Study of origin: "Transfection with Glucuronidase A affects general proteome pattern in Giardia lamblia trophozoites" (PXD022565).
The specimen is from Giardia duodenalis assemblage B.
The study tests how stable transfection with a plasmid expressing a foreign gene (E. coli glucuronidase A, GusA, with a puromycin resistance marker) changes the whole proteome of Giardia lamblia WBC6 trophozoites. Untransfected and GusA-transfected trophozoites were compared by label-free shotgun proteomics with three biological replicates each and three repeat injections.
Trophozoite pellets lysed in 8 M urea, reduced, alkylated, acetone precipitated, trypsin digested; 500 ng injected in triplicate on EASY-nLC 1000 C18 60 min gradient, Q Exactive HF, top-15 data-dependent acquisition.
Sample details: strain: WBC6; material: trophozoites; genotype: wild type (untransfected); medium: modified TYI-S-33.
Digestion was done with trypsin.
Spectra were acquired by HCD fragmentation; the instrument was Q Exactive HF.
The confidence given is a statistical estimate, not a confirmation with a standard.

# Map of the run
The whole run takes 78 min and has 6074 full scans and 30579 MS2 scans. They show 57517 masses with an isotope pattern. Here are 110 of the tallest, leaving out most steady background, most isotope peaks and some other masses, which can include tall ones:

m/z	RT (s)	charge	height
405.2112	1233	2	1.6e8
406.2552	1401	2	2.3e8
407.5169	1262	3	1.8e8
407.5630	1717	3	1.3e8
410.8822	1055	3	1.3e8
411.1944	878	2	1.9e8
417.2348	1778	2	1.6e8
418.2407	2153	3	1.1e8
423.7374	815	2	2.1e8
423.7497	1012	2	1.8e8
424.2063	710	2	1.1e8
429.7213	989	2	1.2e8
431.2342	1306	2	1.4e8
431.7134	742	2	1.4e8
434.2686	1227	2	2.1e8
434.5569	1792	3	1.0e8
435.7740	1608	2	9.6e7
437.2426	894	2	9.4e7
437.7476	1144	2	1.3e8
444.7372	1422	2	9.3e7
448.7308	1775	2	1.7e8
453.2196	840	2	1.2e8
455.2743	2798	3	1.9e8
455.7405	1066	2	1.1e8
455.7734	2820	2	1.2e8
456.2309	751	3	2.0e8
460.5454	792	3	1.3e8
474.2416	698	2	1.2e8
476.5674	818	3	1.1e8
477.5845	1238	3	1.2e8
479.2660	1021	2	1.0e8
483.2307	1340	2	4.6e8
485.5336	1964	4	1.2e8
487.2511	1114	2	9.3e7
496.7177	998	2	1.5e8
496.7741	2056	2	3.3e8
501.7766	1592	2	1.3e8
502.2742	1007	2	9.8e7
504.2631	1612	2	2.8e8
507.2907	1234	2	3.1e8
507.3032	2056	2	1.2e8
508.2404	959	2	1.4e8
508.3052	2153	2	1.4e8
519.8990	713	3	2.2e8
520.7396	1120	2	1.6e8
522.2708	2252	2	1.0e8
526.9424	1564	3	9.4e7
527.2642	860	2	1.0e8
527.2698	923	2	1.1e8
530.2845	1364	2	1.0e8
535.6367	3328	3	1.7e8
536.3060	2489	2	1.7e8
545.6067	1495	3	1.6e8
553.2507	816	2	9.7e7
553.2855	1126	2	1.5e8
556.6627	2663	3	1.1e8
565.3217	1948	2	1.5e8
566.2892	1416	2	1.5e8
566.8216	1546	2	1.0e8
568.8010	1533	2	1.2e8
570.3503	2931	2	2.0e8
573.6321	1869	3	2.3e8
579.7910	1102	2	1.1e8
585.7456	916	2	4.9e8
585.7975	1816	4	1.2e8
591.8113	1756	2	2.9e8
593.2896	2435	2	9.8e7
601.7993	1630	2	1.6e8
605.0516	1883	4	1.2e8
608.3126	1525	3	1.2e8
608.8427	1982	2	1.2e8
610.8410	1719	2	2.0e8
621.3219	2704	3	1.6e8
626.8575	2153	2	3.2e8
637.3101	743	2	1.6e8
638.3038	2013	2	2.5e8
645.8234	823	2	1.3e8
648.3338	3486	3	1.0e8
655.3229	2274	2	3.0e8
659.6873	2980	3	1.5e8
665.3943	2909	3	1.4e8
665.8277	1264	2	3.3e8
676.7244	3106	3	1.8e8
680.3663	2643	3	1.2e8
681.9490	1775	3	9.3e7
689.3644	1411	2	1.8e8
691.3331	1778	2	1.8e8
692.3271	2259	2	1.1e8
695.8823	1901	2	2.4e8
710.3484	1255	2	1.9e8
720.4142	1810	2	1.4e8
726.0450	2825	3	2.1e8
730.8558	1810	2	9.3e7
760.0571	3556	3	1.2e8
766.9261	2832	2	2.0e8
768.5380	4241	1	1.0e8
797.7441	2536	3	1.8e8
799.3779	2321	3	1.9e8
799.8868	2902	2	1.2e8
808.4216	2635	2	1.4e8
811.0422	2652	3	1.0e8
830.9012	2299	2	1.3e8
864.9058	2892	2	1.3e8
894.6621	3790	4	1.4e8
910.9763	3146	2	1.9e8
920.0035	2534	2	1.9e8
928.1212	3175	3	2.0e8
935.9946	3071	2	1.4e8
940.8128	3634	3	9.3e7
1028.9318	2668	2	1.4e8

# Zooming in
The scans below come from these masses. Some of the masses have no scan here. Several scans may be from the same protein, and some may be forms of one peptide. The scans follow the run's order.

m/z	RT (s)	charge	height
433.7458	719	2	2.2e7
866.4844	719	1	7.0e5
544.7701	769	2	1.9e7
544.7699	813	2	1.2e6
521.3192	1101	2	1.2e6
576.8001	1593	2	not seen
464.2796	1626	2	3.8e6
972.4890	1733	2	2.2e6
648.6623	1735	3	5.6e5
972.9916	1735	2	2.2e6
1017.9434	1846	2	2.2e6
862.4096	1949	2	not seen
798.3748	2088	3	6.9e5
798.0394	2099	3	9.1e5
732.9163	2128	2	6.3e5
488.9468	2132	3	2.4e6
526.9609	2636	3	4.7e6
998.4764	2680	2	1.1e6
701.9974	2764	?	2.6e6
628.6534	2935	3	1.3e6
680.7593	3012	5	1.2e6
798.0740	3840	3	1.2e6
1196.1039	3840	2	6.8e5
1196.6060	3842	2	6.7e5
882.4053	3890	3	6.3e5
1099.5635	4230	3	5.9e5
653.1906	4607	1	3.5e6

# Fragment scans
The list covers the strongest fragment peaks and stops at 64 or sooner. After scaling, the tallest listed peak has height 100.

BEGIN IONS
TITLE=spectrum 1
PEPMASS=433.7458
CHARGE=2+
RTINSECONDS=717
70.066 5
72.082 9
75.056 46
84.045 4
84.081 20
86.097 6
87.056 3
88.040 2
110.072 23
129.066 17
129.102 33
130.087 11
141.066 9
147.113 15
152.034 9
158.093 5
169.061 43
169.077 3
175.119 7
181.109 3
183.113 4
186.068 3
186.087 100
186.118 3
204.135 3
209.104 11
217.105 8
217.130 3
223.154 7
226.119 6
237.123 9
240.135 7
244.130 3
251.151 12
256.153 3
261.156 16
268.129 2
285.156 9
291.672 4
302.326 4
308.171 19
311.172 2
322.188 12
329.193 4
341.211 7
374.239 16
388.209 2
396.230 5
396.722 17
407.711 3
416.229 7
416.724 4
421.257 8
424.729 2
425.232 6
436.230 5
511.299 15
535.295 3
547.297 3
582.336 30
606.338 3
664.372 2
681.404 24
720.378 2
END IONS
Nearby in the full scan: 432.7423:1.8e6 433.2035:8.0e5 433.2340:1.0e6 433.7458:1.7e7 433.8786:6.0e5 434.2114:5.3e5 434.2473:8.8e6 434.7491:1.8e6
Peak annotations: 147.113 = y1, 261.156 = y2, 374.239 = y3, 511.299 = y4, 256.153 = y4²⁺, 582.336 = y5, 291.672 = y5²⁺, 681.404 = y6, 186.087 = b2, 285.156 = b3, 606.338 = b6, 720.378 = b7, 129.102 = y1-H2O, 130.087 = y1-NH3, 244.130 = y2-NH3, 664.372 = y6-NH3, 396.722 = y7-NH3²⁺, 169.061 = b2-NH3, 268.129 = b3-NH3, 158.093 = a2, 425.232 = prec-NH3²⁺, 181.109 = internal AH-CO, 209.104 = internal AH, 223.154 = internal HL-CO, 251.151 = internal HL, 308.171 = internal VAH, 322.188 = internal AHL, 421.257 = internal VAHL, 436.230 = internal QVAH, 72.082 = immonium V, 84.045 = immonium Q-NH3, 84.081 = immonium K-NH3, 86.097 = immonium L/I, 87.056 = immonium N, 110.072 = immonium H
Putative IDs:
1) GQVAHLNK	99%

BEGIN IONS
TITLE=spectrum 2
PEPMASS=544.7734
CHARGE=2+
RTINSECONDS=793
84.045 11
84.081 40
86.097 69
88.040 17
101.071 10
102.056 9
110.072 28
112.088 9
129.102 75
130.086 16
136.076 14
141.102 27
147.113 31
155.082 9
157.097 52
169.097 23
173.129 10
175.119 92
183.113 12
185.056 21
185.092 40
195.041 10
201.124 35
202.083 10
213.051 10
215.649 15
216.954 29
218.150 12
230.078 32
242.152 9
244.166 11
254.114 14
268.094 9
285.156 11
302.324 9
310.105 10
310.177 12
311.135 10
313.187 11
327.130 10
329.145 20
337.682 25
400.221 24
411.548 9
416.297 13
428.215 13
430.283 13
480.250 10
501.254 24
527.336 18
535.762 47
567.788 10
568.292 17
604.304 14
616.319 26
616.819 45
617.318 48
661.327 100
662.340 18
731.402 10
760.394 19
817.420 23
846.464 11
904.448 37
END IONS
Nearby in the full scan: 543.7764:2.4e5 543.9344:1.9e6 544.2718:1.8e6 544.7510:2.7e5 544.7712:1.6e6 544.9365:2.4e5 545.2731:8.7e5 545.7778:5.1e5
Peak annotations: 175.119 = y1, 604.304 = y6, 661.327 = y7, 760.394 = y8, 817.420 = y9, 904.448 = y10, 501.254 = y11²⁺, 185.092 = b2, 329.145 = b4, 428.215 = b5, 254.114 = b3-H2O, 311.135 = b4-H2O, 157.097 = a2, 400.221 = a5, 535.762 = prec-H2O²⁺, 202.083 = internal GGS, 112.088 = immonium R-NH3
Putative IDs:
1) SPSGVGGSTPSR	90%

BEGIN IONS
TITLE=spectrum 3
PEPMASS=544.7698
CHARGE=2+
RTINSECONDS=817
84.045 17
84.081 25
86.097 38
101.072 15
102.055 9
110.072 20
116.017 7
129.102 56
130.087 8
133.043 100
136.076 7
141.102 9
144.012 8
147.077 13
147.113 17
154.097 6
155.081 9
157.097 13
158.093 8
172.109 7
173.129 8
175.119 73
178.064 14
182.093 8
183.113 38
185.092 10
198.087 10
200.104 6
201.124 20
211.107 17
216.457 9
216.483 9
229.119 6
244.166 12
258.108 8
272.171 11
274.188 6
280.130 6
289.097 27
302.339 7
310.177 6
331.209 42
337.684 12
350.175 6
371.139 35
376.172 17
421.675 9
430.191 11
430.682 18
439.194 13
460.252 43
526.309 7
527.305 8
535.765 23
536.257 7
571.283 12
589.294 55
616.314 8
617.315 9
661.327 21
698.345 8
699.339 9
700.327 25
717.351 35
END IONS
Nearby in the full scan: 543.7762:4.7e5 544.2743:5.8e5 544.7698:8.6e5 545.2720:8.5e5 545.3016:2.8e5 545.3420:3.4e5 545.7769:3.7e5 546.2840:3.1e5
The same precursor as scan 2 and at about the same time. Recurring here: scan 2's b2, y1 and y7.
Peak annotations: 175.119 = y1, 460.252 = y4, 661.327 = y7, 185.092 = b2, 158.093 = y1-NH3, 157.097 = a2, 535.765 = prec-H2O²⁺, 536.257 = prec-NH3²⁺
Putative IDs:
1) SPSGVGGSTPSR	90%

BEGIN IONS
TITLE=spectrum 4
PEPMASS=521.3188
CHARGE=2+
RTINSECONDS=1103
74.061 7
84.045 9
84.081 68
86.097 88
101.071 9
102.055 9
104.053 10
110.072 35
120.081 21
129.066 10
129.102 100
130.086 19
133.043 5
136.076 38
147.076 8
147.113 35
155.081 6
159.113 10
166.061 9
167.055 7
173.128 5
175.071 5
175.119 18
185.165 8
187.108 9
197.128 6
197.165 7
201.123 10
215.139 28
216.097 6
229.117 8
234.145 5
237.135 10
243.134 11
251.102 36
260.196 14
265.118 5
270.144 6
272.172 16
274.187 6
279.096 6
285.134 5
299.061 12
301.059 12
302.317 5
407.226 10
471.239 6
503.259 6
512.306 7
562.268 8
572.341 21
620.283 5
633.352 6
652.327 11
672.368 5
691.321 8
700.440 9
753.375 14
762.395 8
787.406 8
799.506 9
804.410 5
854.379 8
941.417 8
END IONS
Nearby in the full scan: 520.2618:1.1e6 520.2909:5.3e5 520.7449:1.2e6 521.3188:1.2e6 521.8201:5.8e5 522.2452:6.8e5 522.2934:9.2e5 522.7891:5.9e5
Peak annotations: 147.113 = y1, 260.196 = y2, 572.341 = y5, 700.440 = y6, 799.506 = y7, 243.134 = b2, 129.102 = y1-H2O, 130.086 = y1-NH3, 102.055 = a1, 215.139 = a2, 74.061 = immonium T, 84.045 = immonium E-H2O, 84.081 = immonium K-NH3, 86.097 = immonium L/I
Putative IDs:
1) EIVKPTNLK	99%

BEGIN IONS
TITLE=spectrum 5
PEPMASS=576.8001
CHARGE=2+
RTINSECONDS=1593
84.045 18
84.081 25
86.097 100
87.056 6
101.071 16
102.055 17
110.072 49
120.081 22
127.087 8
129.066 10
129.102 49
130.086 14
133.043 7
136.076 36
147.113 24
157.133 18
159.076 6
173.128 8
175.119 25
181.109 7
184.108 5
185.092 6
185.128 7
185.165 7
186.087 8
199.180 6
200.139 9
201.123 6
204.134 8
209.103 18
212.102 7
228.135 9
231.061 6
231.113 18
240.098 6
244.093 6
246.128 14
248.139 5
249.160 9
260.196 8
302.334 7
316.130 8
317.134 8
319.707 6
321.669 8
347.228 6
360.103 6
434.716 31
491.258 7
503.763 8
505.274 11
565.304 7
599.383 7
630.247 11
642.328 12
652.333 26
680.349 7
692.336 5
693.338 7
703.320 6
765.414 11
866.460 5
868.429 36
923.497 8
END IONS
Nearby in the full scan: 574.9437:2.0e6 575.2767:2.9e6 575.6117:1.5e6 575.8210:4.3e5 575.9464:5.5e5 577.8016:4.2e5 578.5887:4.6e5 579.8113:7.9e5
Peak annotations: 147.113 = y1, 260.196 = y2, 347.228 = y3, 565.304 = y5, 652.333 = y6, 765.414 = y7, 866.460 = y8, 129.066 = b2, 129.102 = y1-H2O, 130.086 = y1-NH3, 503.763 = y10-H2O²⁺, 212.102 = b3-H2O, 101.071 = a2, 84.081 = immonium K-NH3, 86.097 = immonium L/I
Putative IDs:
1) AGTGTLSSMSIK	99%
From: Outer dynein arm-docking complex subunit 4 (QR46_4184, A0A132NP15)

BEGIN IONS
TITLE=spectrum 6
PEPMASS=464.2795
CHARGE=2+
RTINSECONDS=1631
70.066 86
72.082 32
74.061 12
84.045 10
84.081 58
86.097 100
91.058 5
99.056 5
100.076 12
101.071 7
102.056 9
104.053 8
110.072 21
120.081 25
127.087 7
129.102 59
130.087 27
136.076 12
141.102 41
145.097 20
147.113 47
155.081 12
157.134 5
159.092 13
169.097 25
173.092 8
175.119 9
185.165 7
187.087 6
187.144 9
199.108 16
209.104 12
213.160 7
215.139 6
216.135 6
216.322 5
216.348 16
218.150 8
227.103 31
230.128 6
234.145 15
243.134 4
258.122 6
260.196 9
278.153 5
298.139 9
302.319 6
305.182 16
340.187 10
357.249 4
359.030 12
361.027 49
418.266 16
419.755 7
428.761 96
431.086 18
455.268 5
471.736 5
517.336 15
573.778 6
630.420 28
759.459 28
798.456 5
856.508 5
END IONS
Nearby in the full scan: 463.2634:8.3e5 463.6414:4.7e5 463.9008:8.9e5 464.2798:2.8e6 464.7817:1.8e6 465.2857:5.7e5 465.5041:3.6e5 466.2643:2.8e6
Peak annotations: 147.113 = y1, 234.145 = y2, 305.182 = y3, 418.266 = y4, 517.336 = y5, 630.420 = y6, 759.459 = y7, 856.508 = y8, 428.761 = y8²⁺, 169.097 = b2, 298.139 = b3, 129.102 = y1-H2O, 130.087 = y1-NH3, 216.135 = y2-H2O, 419.755 = y8-H2O²⁺, 141.102 = a2, 185.165 = internal LV-CO, 199.108 = internal PE-CO, 213.160 = internal LV, 215.139 = internal EL-CO, 227.103 = internal PE, 243.134 = internal EL, 340.187 = internal PEL, 70.066 = immonium P, 72.082 = immonium V, 84.045 = immonium E-H2O, 84.081 = immonium K-NH3, 86.097 = immonium L/I, 102.056 = immonium E
Putative IDs:
1) APELVLASK	99%
From: Kinase/ CMGC CDK (QR46_4512, A0A132NND4)

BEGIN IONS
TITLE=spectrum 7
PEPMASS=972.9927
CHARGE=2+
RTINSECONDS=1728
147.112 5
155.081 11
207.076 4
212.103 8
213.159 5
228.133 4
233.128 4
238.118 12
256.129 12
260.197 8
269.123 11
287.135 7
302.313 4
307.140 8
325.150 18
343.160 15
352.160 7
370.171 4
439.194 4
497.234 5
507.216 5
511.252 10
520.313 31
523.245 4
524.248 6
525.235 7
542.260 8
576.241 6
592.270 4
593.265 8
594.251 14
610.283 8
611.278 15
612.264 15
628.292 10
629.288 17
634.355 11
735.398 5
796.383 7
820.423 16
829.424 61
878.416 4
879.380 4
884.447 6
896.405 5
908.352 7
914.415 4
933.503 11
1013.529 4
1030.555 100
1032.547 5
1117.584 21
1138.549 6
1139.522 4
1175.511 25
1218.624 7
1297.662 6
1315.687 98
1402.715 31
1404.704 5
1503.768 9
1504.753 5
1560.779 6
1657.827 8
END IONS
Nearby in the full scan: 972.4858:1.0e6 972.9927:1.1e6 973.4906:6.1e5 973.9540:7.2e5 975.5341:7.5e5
Peak annotations: 147.112 = y1, 260.197 = y2, 520.313 = y4, 634.355 = y5, 735.398 = y6, 933.503 = y8, 1030.555 = y9, 1117.584 = y10, 1218.624 = y11, 1315.687 = y12, 1402.715 = y13, 1503.768 = y14, 1560.779 = y15, 1657.827 = y16, 829.424 = y16²⁺, 287.135 = b3, 542.260 = b6, 629.288 = b7, 914.415 = b10, 1013.529 = y9-NH3, 1297.662 = y12-H2O, 820.423 = y16-H2O²⁺, 155.081 = b2-H2O, 269.123 = b3-H2O, 524.248 = b6-H2O, 525.235 = b6-NH3, 611.278 = b7-H2O, 612.264 = b7-NH3, 896.405 = b10-H2O, 212.103 = internal NP, 238.118 = internal PGT-H2O, 256.129 = internal PGT, 343.160 = internal PGTS, 370.171 = internal TNPG, 511.252 = internal PPTTN
Putative IDs:
1) ATNPGTSPTSPPTTNPYLK at M+1	99%

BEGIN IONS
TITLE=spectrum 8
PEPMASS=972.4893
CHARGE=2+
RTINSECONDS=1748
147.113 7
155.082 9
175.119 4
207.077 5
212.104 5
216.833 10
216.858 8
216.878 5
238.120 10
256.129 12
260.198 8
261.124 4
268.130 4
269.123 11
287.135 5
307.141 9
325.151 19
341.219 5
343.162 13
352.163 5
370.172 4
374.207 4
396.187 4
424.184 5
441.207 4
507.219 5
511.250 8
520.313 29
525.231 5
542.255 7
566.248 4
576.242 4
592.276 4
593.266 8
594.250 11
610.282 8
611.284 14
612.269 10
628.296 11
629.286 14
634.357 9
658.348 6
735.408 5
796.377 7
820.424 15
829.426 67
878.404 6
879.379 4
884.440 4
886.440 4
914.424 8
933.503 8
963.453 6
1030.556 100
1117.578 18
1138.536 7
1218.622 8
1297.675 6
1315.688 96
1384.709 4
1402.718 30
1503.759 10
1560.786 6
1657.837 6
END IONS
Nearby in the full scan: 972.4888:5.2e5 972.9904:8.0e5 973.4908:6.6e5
Peak annotations: 147.113 = y1, 260.198 = y2, 520.313 = y4, 634.357 = y5, 735.408 = y6, 933.503 = y8, 1030.556 = y9, 1117.578 = y10, 1218.622 = y11, 1315.688 = y12, 658.348 = y12²⁺, 1402.718 = y13, 1503.759 = y14, 1560.786 = y15, 1657.837 = y16, 829.426 = y16²⁺, 886.440 = y17²⁺, 287.135 = b3, 441.207 = b5, 542.255 = b6, 629.286 = b7, 914.424 = b10, 1297.675 = y12-H2O, 1384.709 = y13-H2O, 820.424 = y16-H2O²⁺, 155.082 = b2-H2O, 269.123 = b3-H2O, 424.184 = b5-NH3, 525.231 = b6-NH3, 611.284 = b7-H2O, 612.269 = b7-NH3, 212.104 = internal NP, 238.120 = internal PGT-H2O, 256.129 = internal PGT, 261.124 = internal PY, 343.162 = internal PGTS, 370.172 = internal TNPG, 374.207 = internal PYL, 511.250 = internal PPTTN
Putative IDs:
1) ATNPGTSPTSPPTTNPYLK	99%

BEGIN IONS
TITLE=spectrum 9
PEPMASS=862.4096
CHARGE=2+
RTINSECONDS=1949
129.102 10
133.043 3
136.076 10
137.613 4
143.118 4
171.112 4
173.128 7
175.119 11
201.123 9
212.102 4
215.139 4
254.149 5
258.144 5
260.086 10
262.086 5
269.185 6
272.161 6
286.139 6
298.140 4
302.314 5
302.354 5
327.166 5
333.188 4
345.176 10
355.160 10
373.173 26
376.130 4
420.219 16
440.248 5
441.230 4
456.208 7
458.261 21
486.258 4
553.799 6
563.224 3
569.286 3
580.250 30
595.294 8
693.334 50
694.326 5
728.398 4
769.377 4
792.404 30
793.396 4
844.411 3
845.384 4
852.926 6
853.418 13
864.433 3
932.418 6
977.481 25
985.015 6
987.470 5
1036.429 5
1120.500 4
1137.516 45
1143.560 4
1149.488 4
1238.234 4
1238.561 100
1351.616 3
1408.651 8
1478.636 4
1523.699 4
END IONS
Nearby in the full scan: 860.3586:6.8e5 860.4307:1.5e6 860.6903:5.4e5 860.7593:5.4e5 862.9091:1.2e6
Peak annotations: 175.119 = y1, 333.188 = y3, 420.219 = y4, 580.250 = y5, 693.334 = y6, 792.404 = y7, 977.481 = y9, 1137.516 = y10, 1238.561 = y11, 1408.651 = y13, 1523.699 = y14, 201.123 = b2, 373.173 = b4, 486.258 = b5, 932.418 = b9, 563.224 = y5-NH3, 1120.500 = y10-NH3, 298.140 = b3-H2O, 355.160 = b4-H2O, 569.286 = b6-H2O, 173.128 = a2, 345.176 = a4, 458.261 = a5, 143.118 = internal GI-CO, 171.112 = internal GI, 215.139 = internal IT, 254.149 = internal GIT-H2O, 260.086 = internal SDG, 262.086 = internal TC[+57.0215], 272.161 = internal GIT, 286.139 = internal DGI, 376.130 = internal TC[+57.0215]N, 133.043 = immonium C(cam)
Putative IDs:
1) LSDGITC[+57.0215]NAVLC[+57.0215]SGTR	99%

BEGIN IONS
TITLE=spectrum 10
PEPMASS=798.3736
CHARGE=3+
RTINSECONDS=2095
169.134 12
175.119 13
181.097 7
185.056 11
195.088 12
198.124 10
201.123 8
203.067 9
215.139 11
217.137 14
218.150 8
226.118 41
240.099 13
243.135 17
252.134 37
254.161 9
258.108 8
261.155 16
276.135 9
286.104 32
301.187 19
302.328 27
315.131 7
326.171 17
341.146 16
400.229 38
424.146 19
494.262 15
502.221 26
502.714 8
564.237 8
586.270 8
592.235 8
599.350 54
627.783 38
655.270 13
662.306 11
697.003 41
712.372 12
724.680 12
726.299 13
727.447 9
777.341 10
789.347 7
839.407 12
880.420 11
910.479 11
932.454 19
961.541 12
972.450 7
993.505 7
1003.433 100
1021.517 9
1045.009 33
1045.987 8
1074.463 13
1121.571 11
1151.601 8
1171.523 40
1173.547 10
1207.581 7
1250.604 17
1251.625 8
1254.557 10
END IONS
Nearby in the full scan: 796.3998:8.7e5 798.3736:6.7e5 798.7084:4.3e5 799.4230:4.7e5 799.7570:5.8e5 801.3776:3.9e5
Peak annotations: 261.155 = y2, 599.350 = y5, 727.447 = y6, 961.541 = y8, 1121.571 = y9, 1250.604 = y10, 839.407 = y14²⁺, 932.454 = y16²⁺, 1045.009 = y18²⁺, 697.003 = y18³⁺, 203.067 = b2, 243.135 = y4-NH3²⁺, 185.056 = b2-H2O, 286.104 = b3-H2O, 315.131 = internal QDA, 341.146 = internal PQD, 655.270 = internal PQDANE
Putative IDs:
1) DSTPQDANEAIEC[+57.0215]SFKPQINK at M+1	99%

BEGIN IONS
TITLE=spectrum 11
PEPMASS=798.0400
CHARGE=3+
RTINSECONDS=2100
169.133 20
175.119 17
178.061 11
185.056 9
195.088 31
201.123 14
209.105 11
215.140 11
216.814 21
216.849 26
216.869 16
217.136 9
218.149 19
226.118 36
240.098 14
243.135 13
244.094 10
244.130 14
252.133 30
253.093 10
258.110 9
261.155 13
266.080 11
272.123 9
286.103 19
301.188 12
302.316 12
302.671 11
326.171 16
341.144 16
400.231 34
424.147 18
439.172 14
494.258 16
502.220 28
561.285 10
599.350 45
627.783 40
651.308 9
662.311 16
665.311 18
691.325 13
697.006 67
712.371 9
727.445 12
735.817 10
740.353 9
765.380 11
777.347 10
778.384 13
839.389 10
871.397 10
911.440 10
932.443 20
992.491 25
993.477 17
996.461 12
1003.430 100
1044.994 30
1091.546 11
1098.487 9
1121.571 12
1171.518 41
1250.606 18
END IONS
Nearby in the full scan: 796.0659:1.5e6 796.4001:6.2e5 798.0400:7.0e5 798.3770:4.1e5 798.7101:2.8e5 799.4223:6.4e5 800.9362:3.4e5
Peak annotations: 261.155 = y2, 599.350 = y5, 727.445 = y6, 1121.571 = y9, 561.285 = y9²⁺, 1250.606 = y10, 932.443 = y16²⁺, 996.461 = y17²⁺, 1044.994 = y18²⁺, 697.006 = y18³⁺, 244.130 = y2-NH3, 243.135 = y4-NH3²⁺, 185.056 = b2-H2O, 286.103 = b3-H2O
Putative IDs:
1) DSTPQDANEAIEC[+57.0215]SFKPQINK	90%

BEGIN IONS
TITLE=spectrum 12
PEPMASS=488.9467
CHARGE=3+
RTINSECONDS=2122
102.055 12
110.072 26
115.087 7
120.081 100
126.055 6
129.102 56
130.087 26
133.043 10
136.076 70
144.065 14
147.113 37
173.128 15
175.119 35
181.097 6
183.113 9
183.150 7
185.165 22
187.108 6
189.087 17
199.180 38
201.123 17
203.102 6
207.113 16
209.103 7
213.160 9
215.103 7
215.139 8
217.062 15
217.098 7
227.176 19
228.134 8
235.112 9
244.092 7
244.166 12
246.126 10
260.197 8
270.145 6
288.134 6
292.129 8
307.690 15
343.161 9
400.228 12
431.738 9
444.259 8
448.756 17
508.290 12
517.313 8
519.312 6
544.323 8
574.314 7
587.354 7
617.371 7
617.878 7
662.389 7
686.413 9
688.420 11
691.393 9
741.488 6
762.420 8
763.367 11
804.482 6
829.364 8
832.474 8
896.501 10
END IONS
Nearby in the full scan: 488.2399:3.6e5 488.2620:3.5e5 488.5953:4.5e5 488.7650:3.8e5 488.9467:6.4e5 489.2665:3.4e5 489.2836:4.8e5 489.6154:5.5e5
Peak annotations: 147.113 = y1, 260.197 = y2, 662.389 = y6, 400.228 = y7²⁺, 896.501 = y8, 448.756 = y8²⁺, 227.176 = b2, 129.102 = y1-H2O, 130.087 = y1-NH3, 199.180 = a2, 343.161 = internal VQD, 110.072 = immonium H
Putative IDs:
1) LLVQDPHMVTALK	99%

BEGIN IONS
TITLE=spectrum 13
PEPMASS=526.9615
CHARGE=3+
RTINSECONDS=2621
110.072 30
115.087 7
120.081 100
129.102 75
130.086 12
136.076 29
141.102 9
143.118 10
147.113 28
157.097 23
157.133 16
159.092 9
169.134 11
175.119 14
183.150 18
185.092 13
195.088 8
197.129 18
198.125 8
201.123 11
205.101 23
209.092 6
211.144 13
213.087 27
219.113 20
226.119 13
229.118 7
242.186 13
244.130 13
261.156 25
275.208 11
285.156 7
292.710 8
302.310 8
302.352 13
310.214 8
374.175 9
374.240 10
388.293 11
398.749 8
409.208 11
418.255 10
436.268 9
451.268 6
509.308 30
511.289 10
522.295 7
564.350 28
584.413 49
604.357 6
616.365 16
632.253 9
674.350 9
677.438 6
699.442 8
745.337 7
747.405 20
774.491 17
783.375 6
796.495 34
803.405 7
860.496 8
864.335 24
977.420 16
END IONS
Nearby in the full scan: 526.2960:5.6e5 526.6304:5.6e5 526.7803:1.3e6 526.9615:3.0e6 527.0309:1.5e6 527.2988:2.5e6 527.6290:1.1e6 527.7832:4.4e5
Peak annotations: 147.113 = y1, 261.156 = y2, 374.240 = y3, 616.365 = y5, 747.405 = y6, 860.496 = y7, 195.088 = b2, 436.268 = b4, 604.357 = b6, 129.102 = y1-H2O, 130.086 = y1-NH3, 244.130 = y2-NH3, 418.255 = b4-H2O, 110.072 = immonium H
Putative IDs:
1) HGKLPADLMELLNK	99%

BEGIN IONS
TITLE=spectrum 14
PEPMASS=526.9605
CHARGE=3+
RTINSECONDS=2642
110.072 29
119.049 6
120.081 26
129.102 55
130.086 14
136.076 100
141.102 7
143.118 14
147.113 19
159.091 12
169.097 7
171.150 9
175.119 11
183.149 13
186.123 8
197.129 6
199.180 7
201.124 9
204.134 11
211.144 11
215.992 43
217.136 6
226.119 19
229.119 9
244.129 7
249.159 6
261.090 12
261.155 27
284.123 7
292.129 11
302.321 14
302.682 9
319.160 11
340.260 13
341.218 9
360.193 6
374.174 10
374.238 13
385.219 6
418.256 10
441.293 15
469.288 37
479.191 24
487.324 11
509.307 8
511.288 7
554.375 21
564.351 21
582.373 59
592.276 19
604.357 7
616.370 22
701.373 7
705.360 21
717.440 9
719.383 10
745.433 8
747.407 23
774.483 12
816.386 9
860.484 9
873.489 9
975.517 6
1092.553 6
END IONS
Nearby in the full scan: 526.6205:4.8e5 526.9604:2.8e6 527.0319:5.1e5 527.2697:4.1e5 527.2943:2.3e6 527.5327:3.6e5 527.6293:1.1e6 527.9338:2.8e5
Same precursor as scan 13 and at about the same time. Recurring here: scan 13's b6, y1, y2, y3, y5, y6 and y7.
Peak annotations: 147.113 = y1, 261.155 = y2, 374.238 = y3, 487.324 = y4, 616.370 = y5, 747.407 = y6, 860.484 = y7, 975.517 = y8, 604.357 = b6, 302.682 = b6²⁺, 719.383 = b7, 360.193 = b7²⁺, 1092.553 = b10, 129.102 = y1-H2O, 130.086 = y1-NH3, 244.129 = y2-NH3, 418.256 = b4-H2O, 701.373 = b7-H2O, 284.123 = internal PAD, 341.218 = internal LLN, 374.174 = internal LME, 110.072 = immonium H
Putative IDs:
1) HGKLPADLMELLNK	99%

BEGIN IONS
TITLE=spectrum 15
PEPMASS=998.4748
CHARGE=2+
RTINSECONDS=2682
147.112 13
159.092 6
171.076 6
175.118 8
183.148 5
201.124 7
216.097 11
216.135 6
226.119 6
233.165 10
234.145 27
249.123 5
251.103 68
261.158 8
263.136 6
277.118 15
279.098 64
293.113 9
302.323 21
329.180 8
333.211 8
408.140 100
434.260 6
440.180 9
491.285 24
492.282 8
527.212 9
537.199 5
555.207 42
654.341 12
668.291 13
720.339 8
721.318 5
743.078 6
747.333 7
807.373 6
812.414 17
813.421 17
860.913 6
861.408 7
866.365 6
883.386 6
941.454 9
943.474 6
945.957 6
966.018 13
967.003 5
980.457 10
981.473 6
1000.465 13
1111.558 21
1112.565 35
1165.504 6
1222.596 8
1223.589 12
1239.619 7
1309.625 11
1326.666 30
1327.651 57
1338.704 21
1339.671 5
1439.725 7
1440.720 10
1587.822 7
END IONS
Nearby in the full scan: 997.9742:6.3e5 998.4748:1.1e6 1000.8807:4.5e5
Peak annotations: 147.112 = y1, 234.145 = y2, 333.211 = y3, 434.260 = y4, 491.285 = y5, 654.341 = y6, 812.414 = y8, 941.454 = y9, 1111.558 = y11, 1239.619 = y12, 1326.666 = y13, 1439.725 = y14, 279.098 = b2, 408.140 = b3, 555.207 = b4, 668.291 = b5, 883.386 = b7, 216.135 = y2-H2O, 980.457 = y10-H2O, 1222.596 = y12-NH3, 1309.625 = y13-NH3, 537.199 = b4-H2O, 866.365 = b7-NH3, 1165.504 = b10-NH3, 251.103 = a2, 527.212 = a4, 201.124 = internal IS, 216.097 = internal SQ, 233.165 = internal FI-CO, 249.123 = internal EF-CO, 261.158 = internal FI, 277.118 = internal EF, 293.113 = internal YE, 329.180 = internal ISQ, 440.180 = internal YEF, 813.421 = y8+i, 1112.565 = y11+i, 1223.589 = y12-NH3+i, 1440.720 = y14+i
Putative IDs:
1) DYEFISQIGEGTYGTVSK at M+2	99%
From: Kinase/ CMGC CDK (QR46_4512, A0A132NND4)

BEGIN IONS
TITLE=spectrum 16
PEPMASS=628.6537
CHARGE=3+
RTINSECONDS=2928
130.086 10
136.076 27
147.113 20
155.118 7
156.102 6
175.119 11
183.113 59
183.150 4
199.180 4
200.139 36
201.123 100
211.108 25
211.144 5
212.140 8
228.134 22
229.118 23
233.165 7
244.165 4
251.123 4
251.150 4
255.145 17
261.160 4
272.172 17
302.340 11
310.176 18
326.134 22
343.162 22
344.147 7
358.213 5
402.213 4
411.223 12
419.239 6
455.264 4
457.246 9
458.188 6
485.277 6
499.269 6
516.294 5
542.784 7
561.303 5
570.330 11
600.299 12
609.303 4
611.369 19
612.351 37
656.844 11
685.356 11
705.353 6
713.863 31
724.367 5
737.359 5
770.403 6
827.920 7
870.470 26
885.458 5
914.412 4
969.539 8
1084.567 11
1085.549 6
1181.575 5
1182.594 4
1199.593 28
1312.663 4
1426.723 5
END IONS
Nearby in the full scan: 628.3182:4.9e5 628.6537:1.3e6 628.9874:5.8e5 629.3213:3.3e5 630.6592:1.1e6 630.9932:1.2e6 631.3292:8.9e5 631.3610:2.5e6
Peak annotations: 147.113 = y1, 310.176 = y2, 457.246 = y3, 570.330 = y4, 685.356 = y5, 870.470 = y7, 969.539 = y8, 485.277 = y8²⁺, 1084.567 = y9, 542.784 = y9²⁺, 1199.593 = y10, 600.299 = y10²⁺, 1312.663 = y11, 656.844 = y11²⁺, 770.403 = y13²⁺, 827.920 = y14²⁺, 229.118 = b2, 344.147 = b3, 914.412 = b8, 1426.723 = b13, 713.863 = b13²⁺, 130.086 = y1-NH3, 211.108 = b2-H2O, 326.134 = b3-H2O, 1181.575 = b11-NH3, 705.353 = b13-NH3²⁺, 201.123 = a2, 200.139 = internal IN-CO, 228.134 = internal IN, 233.165 = internal LF-CO, 261.160 = internal LF, 343.162 = internal DIN, 458.188 = internal NIDD, 136.076 = immonium Y
Putative IDs:
1) EVDINIDDVGKDLFYK at M+1	99%
From: Kinase/ CMGC CDK (QR46_4512, A0A132NND4)

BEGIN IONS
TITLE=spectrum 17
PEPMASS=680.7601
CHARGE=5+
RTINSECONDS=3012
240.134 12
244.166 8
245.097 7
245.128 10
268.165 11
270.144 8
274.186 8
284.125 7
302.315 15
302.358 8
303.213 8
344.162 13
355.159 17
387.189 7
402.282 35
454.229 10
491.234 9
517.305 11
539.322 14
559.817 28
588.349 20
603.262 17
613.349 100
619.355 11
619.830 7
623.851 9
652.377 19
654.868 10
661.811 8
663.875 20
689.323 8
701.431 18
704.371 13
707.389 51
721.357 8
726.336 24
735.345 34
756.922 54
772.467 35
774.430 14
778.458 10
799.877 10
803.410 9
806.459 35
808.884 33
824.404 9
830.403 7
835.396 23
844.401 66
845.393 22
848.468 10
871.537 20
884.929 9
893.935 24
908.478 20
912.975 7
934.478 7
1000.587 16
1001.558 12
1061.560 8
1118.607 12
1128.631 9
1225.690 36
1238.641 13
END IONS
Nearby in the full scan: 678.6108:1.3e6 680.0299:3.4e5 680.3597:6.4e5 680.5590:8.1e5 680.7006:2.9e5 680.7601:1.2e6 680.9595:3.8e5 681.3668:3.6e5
Peak annotations: 303.213 = y2, 402.282 = y3, 517.305 = y4, 588.349 = y5, 701.431 = y6, 772.467 = y7, 871.537 = y8, 1000.587 = y9, 1128.631 = y10, 1225.690 = y11, 613.349 = y11²⁺, 663.875 = y12²⁺, 707.389 = y13²⁺, 756.922 = y14²⁺, 806.459 = y15²⁺, 387.189 = b3, 603.262 = b5, 661.811 = b12²⁺, 735.345 = b13²⁺, 808.884 = b14²⁺, 844.401 = b15²⁺, 893.935 = b16²⁺, 654.868 = y12-H2O²⁺, 240.134 = b2-H2O, 726.336 = b13-H2O²⁺, 799.877 = b14-H2O²⁺, 835.396 = b15-H2O²⁺, 884.929 = b16-H2O²⁺, 355.159 = internal PQE, 454.229 = internal PQEV
Putative IDs:
1) EKETDPSVHTPTFFAVVVSTPQEVALADVRK at M+2	99%

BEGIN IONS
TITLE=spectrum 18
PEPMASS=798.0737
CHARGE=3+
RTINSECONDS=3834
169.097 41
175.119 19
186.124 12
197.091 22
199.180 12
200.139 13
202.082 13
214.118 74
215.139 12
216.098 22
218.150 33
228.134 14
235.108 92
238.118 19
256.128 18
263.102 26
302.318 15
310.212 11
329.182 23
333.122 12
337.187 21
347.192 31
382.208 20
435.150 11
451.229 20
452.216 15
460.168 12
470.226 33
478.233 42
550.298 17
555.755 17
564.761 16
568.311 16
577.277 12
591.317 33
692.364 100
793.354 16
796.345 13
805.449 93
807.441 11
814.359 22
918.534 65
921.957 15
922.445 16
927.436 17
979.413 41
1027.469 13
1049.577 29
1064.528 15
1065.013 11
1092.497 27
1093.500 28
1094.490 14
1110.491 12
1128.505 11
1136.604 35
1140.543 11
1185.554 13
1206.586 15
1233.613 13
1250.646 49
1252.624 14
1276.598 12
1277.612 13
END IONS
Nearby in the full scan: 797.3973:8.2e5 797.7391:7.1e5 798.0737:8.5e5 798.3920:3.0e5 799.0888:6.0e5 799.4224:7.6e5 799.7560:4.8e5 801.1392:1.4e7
Peak annotations: 218.150 = y2, 347.192 = y3, 478.233 = y4, 591.317 = y5, 692.364 = y6, 805.449 = y7, 918.534 = y8, 1049.577 = y9, 1136.604 = y10, 1250.646 = y11, 214.118 = b2, 382.208 = b4, 568.311 = b6, 1027.469 = b10, 1140.543 = b11, 200.139 = y2-H2O, 329.182 = y3-H2O, 1233.613 = y11-NH3, 197.091 = b2-NH3, 451.229 = b5-H2O, 452.216 = b5-NH3, 550.298 = b6-H2O, 186.124 = a2, 169.097 = internal PA, 202.082 = internal NS, 215.139 = internal IT, 228.134 = internal NI, 238.118 = internal PAS-H2O, 256.128 = internal PAS, 333.122 = internal NSM, 460.168 = internal DTEN, 470.226 = internal PASVD
Putative IDs:
1) VNPASVDTENINSMLITLMEAK at M+2	99%

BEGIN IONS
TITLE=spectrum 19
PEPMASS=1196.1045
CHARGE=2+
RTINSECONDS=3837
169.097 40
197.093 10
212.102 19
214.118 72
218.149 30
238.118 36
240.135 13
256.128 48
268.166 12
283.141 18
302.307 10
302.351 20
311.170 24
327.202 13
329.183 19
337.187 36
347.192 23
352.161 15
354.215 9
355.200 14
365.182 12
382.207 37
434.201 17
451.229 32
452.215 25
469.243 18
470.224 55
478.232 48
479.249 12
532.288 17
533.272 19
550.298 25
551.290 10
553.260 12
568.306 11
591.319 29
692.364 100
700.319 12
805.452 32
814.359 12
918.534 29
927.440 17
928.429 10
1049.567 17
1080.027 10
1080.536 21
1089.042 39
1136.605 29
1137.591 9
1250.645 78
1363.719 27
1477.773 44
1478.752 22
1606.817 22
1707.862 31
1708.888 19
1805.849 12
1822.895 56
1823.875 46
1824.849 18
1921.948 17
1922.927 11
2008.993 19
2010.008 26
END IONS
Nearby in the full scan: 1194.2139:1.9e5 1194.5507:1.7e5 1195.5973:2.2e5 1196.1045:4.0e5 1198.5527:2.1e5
Peak annotations: 218.149 = y2, 347.192 = y3, 478.232 = y4, 591.319 = y5, 692.364 = y6, 805.452 = y7, 918.534 = y8, 1049.567 = y9, 1136.605 = y10, 1250.645 = y11, 1363.719 = y12, 1477.773 = y13, 1606.817 = y14, 1707.862 = y15, 1822.895 = y16, 1921.948 = y17, 2008.993 = y18, 1089.042 = y20²⁺, 214.118 = b2, 311.170 = b3, 382.207 = b4, 469.243 = b5, 568.306 = b6, 329.183 = y3-H2O, 1805.849 = y16-NH3, 1080.027 = y20-H2O²⁺, 1080.536 = y20-NH3²⁺, 197.093 = b2-NH3, 365.182 = b4-NH3, 451.229 = b5-H2O, 452.215 = b5-NH3, 550.298 = b6-H2O, 354.215 = a4, 169.097 = internal PA, 212.102 = internal NP, 238.118 = internal PAS-H2O, 256.128 = internal PAS, 283.141 = internal NPA, 355.200 = internal PASV, 470.224 = internal PASVD, 2010.008 = y18+i
Putative IDs:
1) VNPASVDTENINSMLITLMEAK at M+1	99%

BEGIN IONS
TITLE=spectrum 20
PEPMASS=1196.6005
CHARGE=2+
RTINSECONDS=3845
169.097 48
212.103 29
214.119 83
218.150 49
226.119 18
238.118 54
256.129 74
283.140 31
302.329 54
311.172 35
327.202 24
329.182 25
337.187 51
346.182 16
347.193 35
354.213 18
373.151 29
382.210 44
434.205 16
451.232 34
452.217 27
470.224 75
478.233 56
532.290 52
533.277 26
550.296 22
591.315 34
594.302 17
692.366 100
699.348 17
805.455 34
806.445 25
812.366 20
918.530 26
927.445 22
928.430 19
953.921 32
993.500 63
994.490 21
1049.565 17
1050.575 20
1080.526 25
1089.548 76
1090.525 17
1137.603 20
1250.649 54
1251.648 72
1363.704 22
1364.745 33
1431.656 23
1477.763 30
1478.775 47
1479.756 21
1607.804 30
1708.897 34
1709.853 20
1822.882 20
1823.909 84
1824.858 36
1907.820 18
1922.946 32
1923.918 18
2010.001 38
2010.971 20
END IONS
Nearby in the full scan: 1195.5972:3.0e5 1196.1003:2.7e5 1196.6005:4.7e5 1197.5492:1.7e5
Peak annotations: 218.150 = y2, 347.193 = y3, 478.233 = y4, 591.315 = y5, 692.366 = y6, 805.455 = y7, 918.530 = y8, 1049.565 = y9, 1250.649 = y11, 1478.775 = y13, 1607.804 = y14, 1823.909 = y16, 1922.946 = y17, 2010.001 = y18, 1089.548 = y20²⁺, 214.119 = b2, 311.172 = b3, 382.210 = b4, 329.182 = y3-H2O, 1080.526 = y20-H2O²⁺, 451.232 = b5-H2O, 452.217 = b5-NH3, 550.296 = b6-H2O, 354.213 = a4, 169.097 = internal PA, 212.103 = internal NP, 238.118 = internal PAS-H2O, 256.129 = internal PAS, 283.140 = internal NPA, 346.182 = internal TLM, 470.224 = internal PASVD, 1050.575 = y9+i, 1251.648 = y11+i
Putative IDs:
1) VNPASVDTEN[+0.9840]INSMLITLMEAK at M+1	75%
2) VNPASVDTENIN[+0.9840]SMLITLMEAK at M+1	10%
3) VNPASVDTENINSMLITLMEAK at M+2	5%

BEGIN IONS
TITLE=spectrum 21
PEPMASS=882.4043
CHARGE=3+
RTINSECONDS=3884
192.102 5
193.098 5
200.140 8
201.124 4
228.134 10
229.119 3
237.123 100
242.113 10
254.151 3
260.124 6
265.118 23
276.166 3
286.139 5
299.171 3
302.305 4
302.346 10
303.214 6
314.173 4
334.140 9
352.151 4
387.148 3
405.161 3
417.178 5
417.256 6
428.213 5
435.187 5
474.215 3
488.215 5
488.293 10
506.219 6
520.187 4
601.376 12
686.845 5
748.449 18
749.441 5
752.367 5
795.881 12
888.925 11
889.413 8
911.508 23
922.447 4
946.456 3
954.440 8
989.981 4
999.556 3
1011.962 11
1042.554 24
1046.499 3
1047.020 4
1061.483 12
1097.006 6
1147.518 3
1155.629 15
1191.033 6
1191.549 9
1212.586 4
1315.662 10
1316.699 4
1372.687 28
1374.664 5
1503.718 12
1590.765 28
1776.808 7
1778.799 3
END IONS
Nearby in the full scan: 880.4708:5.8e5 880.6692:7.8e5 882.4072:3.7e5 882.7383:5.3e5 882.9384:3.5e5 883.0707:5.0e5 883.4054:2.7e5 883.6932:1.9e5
Peak annotations: 303.214 = y2, 417.256 = y3, 488.293 = y4, 601.376 = y5, 748.449 = y6, 911.508 = y7, 1042.554 = y8, 1155.629 = y9, 1315.662 = y10, 1372.687 = y11, 686.845 = y11²⁺, 1503.718 = y12, 752.367 = y12²⁺, 1590.765 = y13, 795.881 = y13²⁺, 1776.808 = y14, 888.925 = y14²⁺, 954.440 = y15²⁺, 1011.962 = y16²⁺, 1061.483 = y17²⁺, 1097.006 = y18²⁺, 1147.518 = y19²⁺, 1191.033 = y20²⁺, 265.118 = b2, 352.151 = b3, 334.140 = b3-H2O, 435.187 = b4-H2O, 506.219 = b5-H2O, 237.123 = a2, 242.113 = internal STA-H2O, 260.124 = internal STA, 286.139 = internal AVD, 299.171 = internal LAN, 387.148 = internal MWS-H2O, 405.161 = internal MWS, 417.178 = internal AVDM, 520.187 = internal DMWS
Putative IDs:
1) TYSTAVDMWSMGC[+57.0215]IMYFLANKR	99%
From: Kinase/ CMGC CDK (QR46_4512, A0A132NND4)

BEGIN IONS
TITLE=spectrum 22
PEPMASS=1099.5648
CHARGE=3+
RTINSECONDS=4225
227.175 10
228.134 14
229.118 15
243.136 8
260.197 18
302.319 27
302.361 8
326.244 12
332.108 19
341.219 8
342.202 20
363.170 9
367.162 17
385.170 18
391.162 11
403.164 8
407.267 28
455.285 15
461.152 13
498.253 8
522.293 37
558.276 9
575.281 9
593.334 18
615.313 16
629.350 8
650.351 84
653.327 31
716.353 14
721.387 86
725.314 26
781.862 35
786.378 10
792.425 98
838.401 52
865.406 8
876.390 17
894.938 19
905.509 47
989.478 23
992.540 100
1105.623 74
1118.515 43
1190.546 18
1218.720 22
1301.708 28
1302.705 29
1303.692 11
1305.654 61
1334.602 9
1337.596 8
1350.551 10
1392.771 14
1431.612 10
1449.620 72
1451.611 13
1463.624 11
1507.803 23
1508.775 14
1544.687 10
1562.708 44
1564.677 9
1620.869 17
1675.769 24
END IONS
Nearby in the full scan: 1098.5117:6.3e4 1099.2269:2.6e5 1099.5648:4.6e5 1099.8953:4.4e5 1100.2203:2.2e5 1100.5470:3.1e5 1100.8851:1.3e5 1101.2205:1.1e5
Peak annotations: 260.197 = y2, 407.267 = y3, 522.293 = y4, 593.334 = y5, 650.351 = y6, 721.387 = y7, 792.425 = y8, 905.509 = y9, 992.540 = y10, 1105.623 = y11, 1218.720 = y12, 1392.771 = y14, 1507.803 = y15, 1620.869 = y16, 326.244 = b3, 455.285 = b4, 615.313 = b5, 716.353 = b6, 876.390 = b7, 989.478 = b8, 1118.515 = b9, 1334.602 = b11, 1449.620 = b12, 1562.708 = b13, 1675.769 = b14, 1431.612 = b12-H2O, 1544.687 = b13-H2O, 227.175 = internal IL, 229.118 = internal DL, 332.108 = internal TDD, 342.202 = internal DLI, 391.162 = internal GADF, 403.164 = internal LEC[+57.0215], 461.152 = internal ETDD
Putative IDs:
1) VILEC[+57.0215]TC[+57.0215]LETDDLIIDSSLLSLAAGADFIK at M+1	99%

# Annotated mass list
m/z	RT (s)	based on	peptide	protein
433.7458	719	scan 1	GQVAHLNK	-
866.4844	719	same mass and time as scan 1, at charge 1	GQVAHLNK	-
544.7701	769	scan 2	SPSGVGGSTPSR	-
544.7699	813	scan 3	SPSGVGGSTPSR	-
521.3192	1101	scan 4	EIVKPTNLK	-
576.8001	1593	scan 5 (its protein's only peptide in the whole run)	AGTGTLSSMSIK	Outer dynein arm-docking complex subunit 4 (A0A132NP15) (rests on one peptide)
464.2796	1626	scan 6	APELVLASK	Kinase/ CMGC CDK (A0A132NND4)
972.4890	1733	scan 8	ATNPGTSPTSPPTTNPYLK	-
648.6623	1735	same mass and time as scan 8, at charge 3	ATNPGTSPTSPPTTNPYLK	-
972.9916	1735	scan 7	ATNPGTSPTSPPTTNPYLK at M+1	-
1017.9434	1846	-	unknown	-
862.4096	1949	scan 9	LSDGITC[+57.0215]NAVLC[+57.0215]SGTR	-
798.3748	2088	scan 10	DSTPQDANEAIEC[+57.0215]SFKPQINK at M+1	-
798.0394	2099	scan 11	DSTPQDANEAIEC[+57.0215]SFKPQINK	-
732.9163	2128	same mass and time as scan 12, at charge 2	LLVQDPHMVTALK	-
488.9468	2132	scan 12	LLVQDPHMVTALK	-
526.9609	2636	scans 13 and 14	HGKLPADLMELLNK	-
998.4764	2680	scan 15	DYEFISQIGEGTYGTVSK at M+2	Kinase/ CMGC CDK (A0A132NND4)
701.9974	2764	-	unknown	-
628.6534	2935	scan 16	EVDINIDDVGKDLFYK at M+1	Kinase/ CMGC CDK (A0A132NND4)
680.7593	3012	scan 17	EKETDPSVHTPTFFAVVVSTPQEVALADVRK at M+2	-
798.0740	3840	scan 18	VNPASVDTENINSMLITLMEAK at M+2	-
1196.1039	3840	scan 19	VNPASVDTENINSMLITLMEAK at M+1	-
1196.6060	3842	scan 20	VNPASVDTEN[+0.9840]INSMLITLMEAK at M+1 (uncertain)	-
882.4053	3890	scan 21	TYSTAVDMWSMGC[+57.0215]IMYFLANKR	Kinase/ CMGC CDK (A0A132NND4)
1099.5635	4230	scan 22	VILEC[+57.0215]TC[+57.0215]LETDDLIIDSSLLSLAAGADFIK at M+1	-
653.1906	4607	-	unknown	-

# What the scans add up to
- Scans 6, 15, 16 and 21: 4 peptides of Kinase/ CMGC CDK (QR46_4512, A0A132NND4). These scans cover residues 9-26, 209-239 and 298-313 of its 340 residues.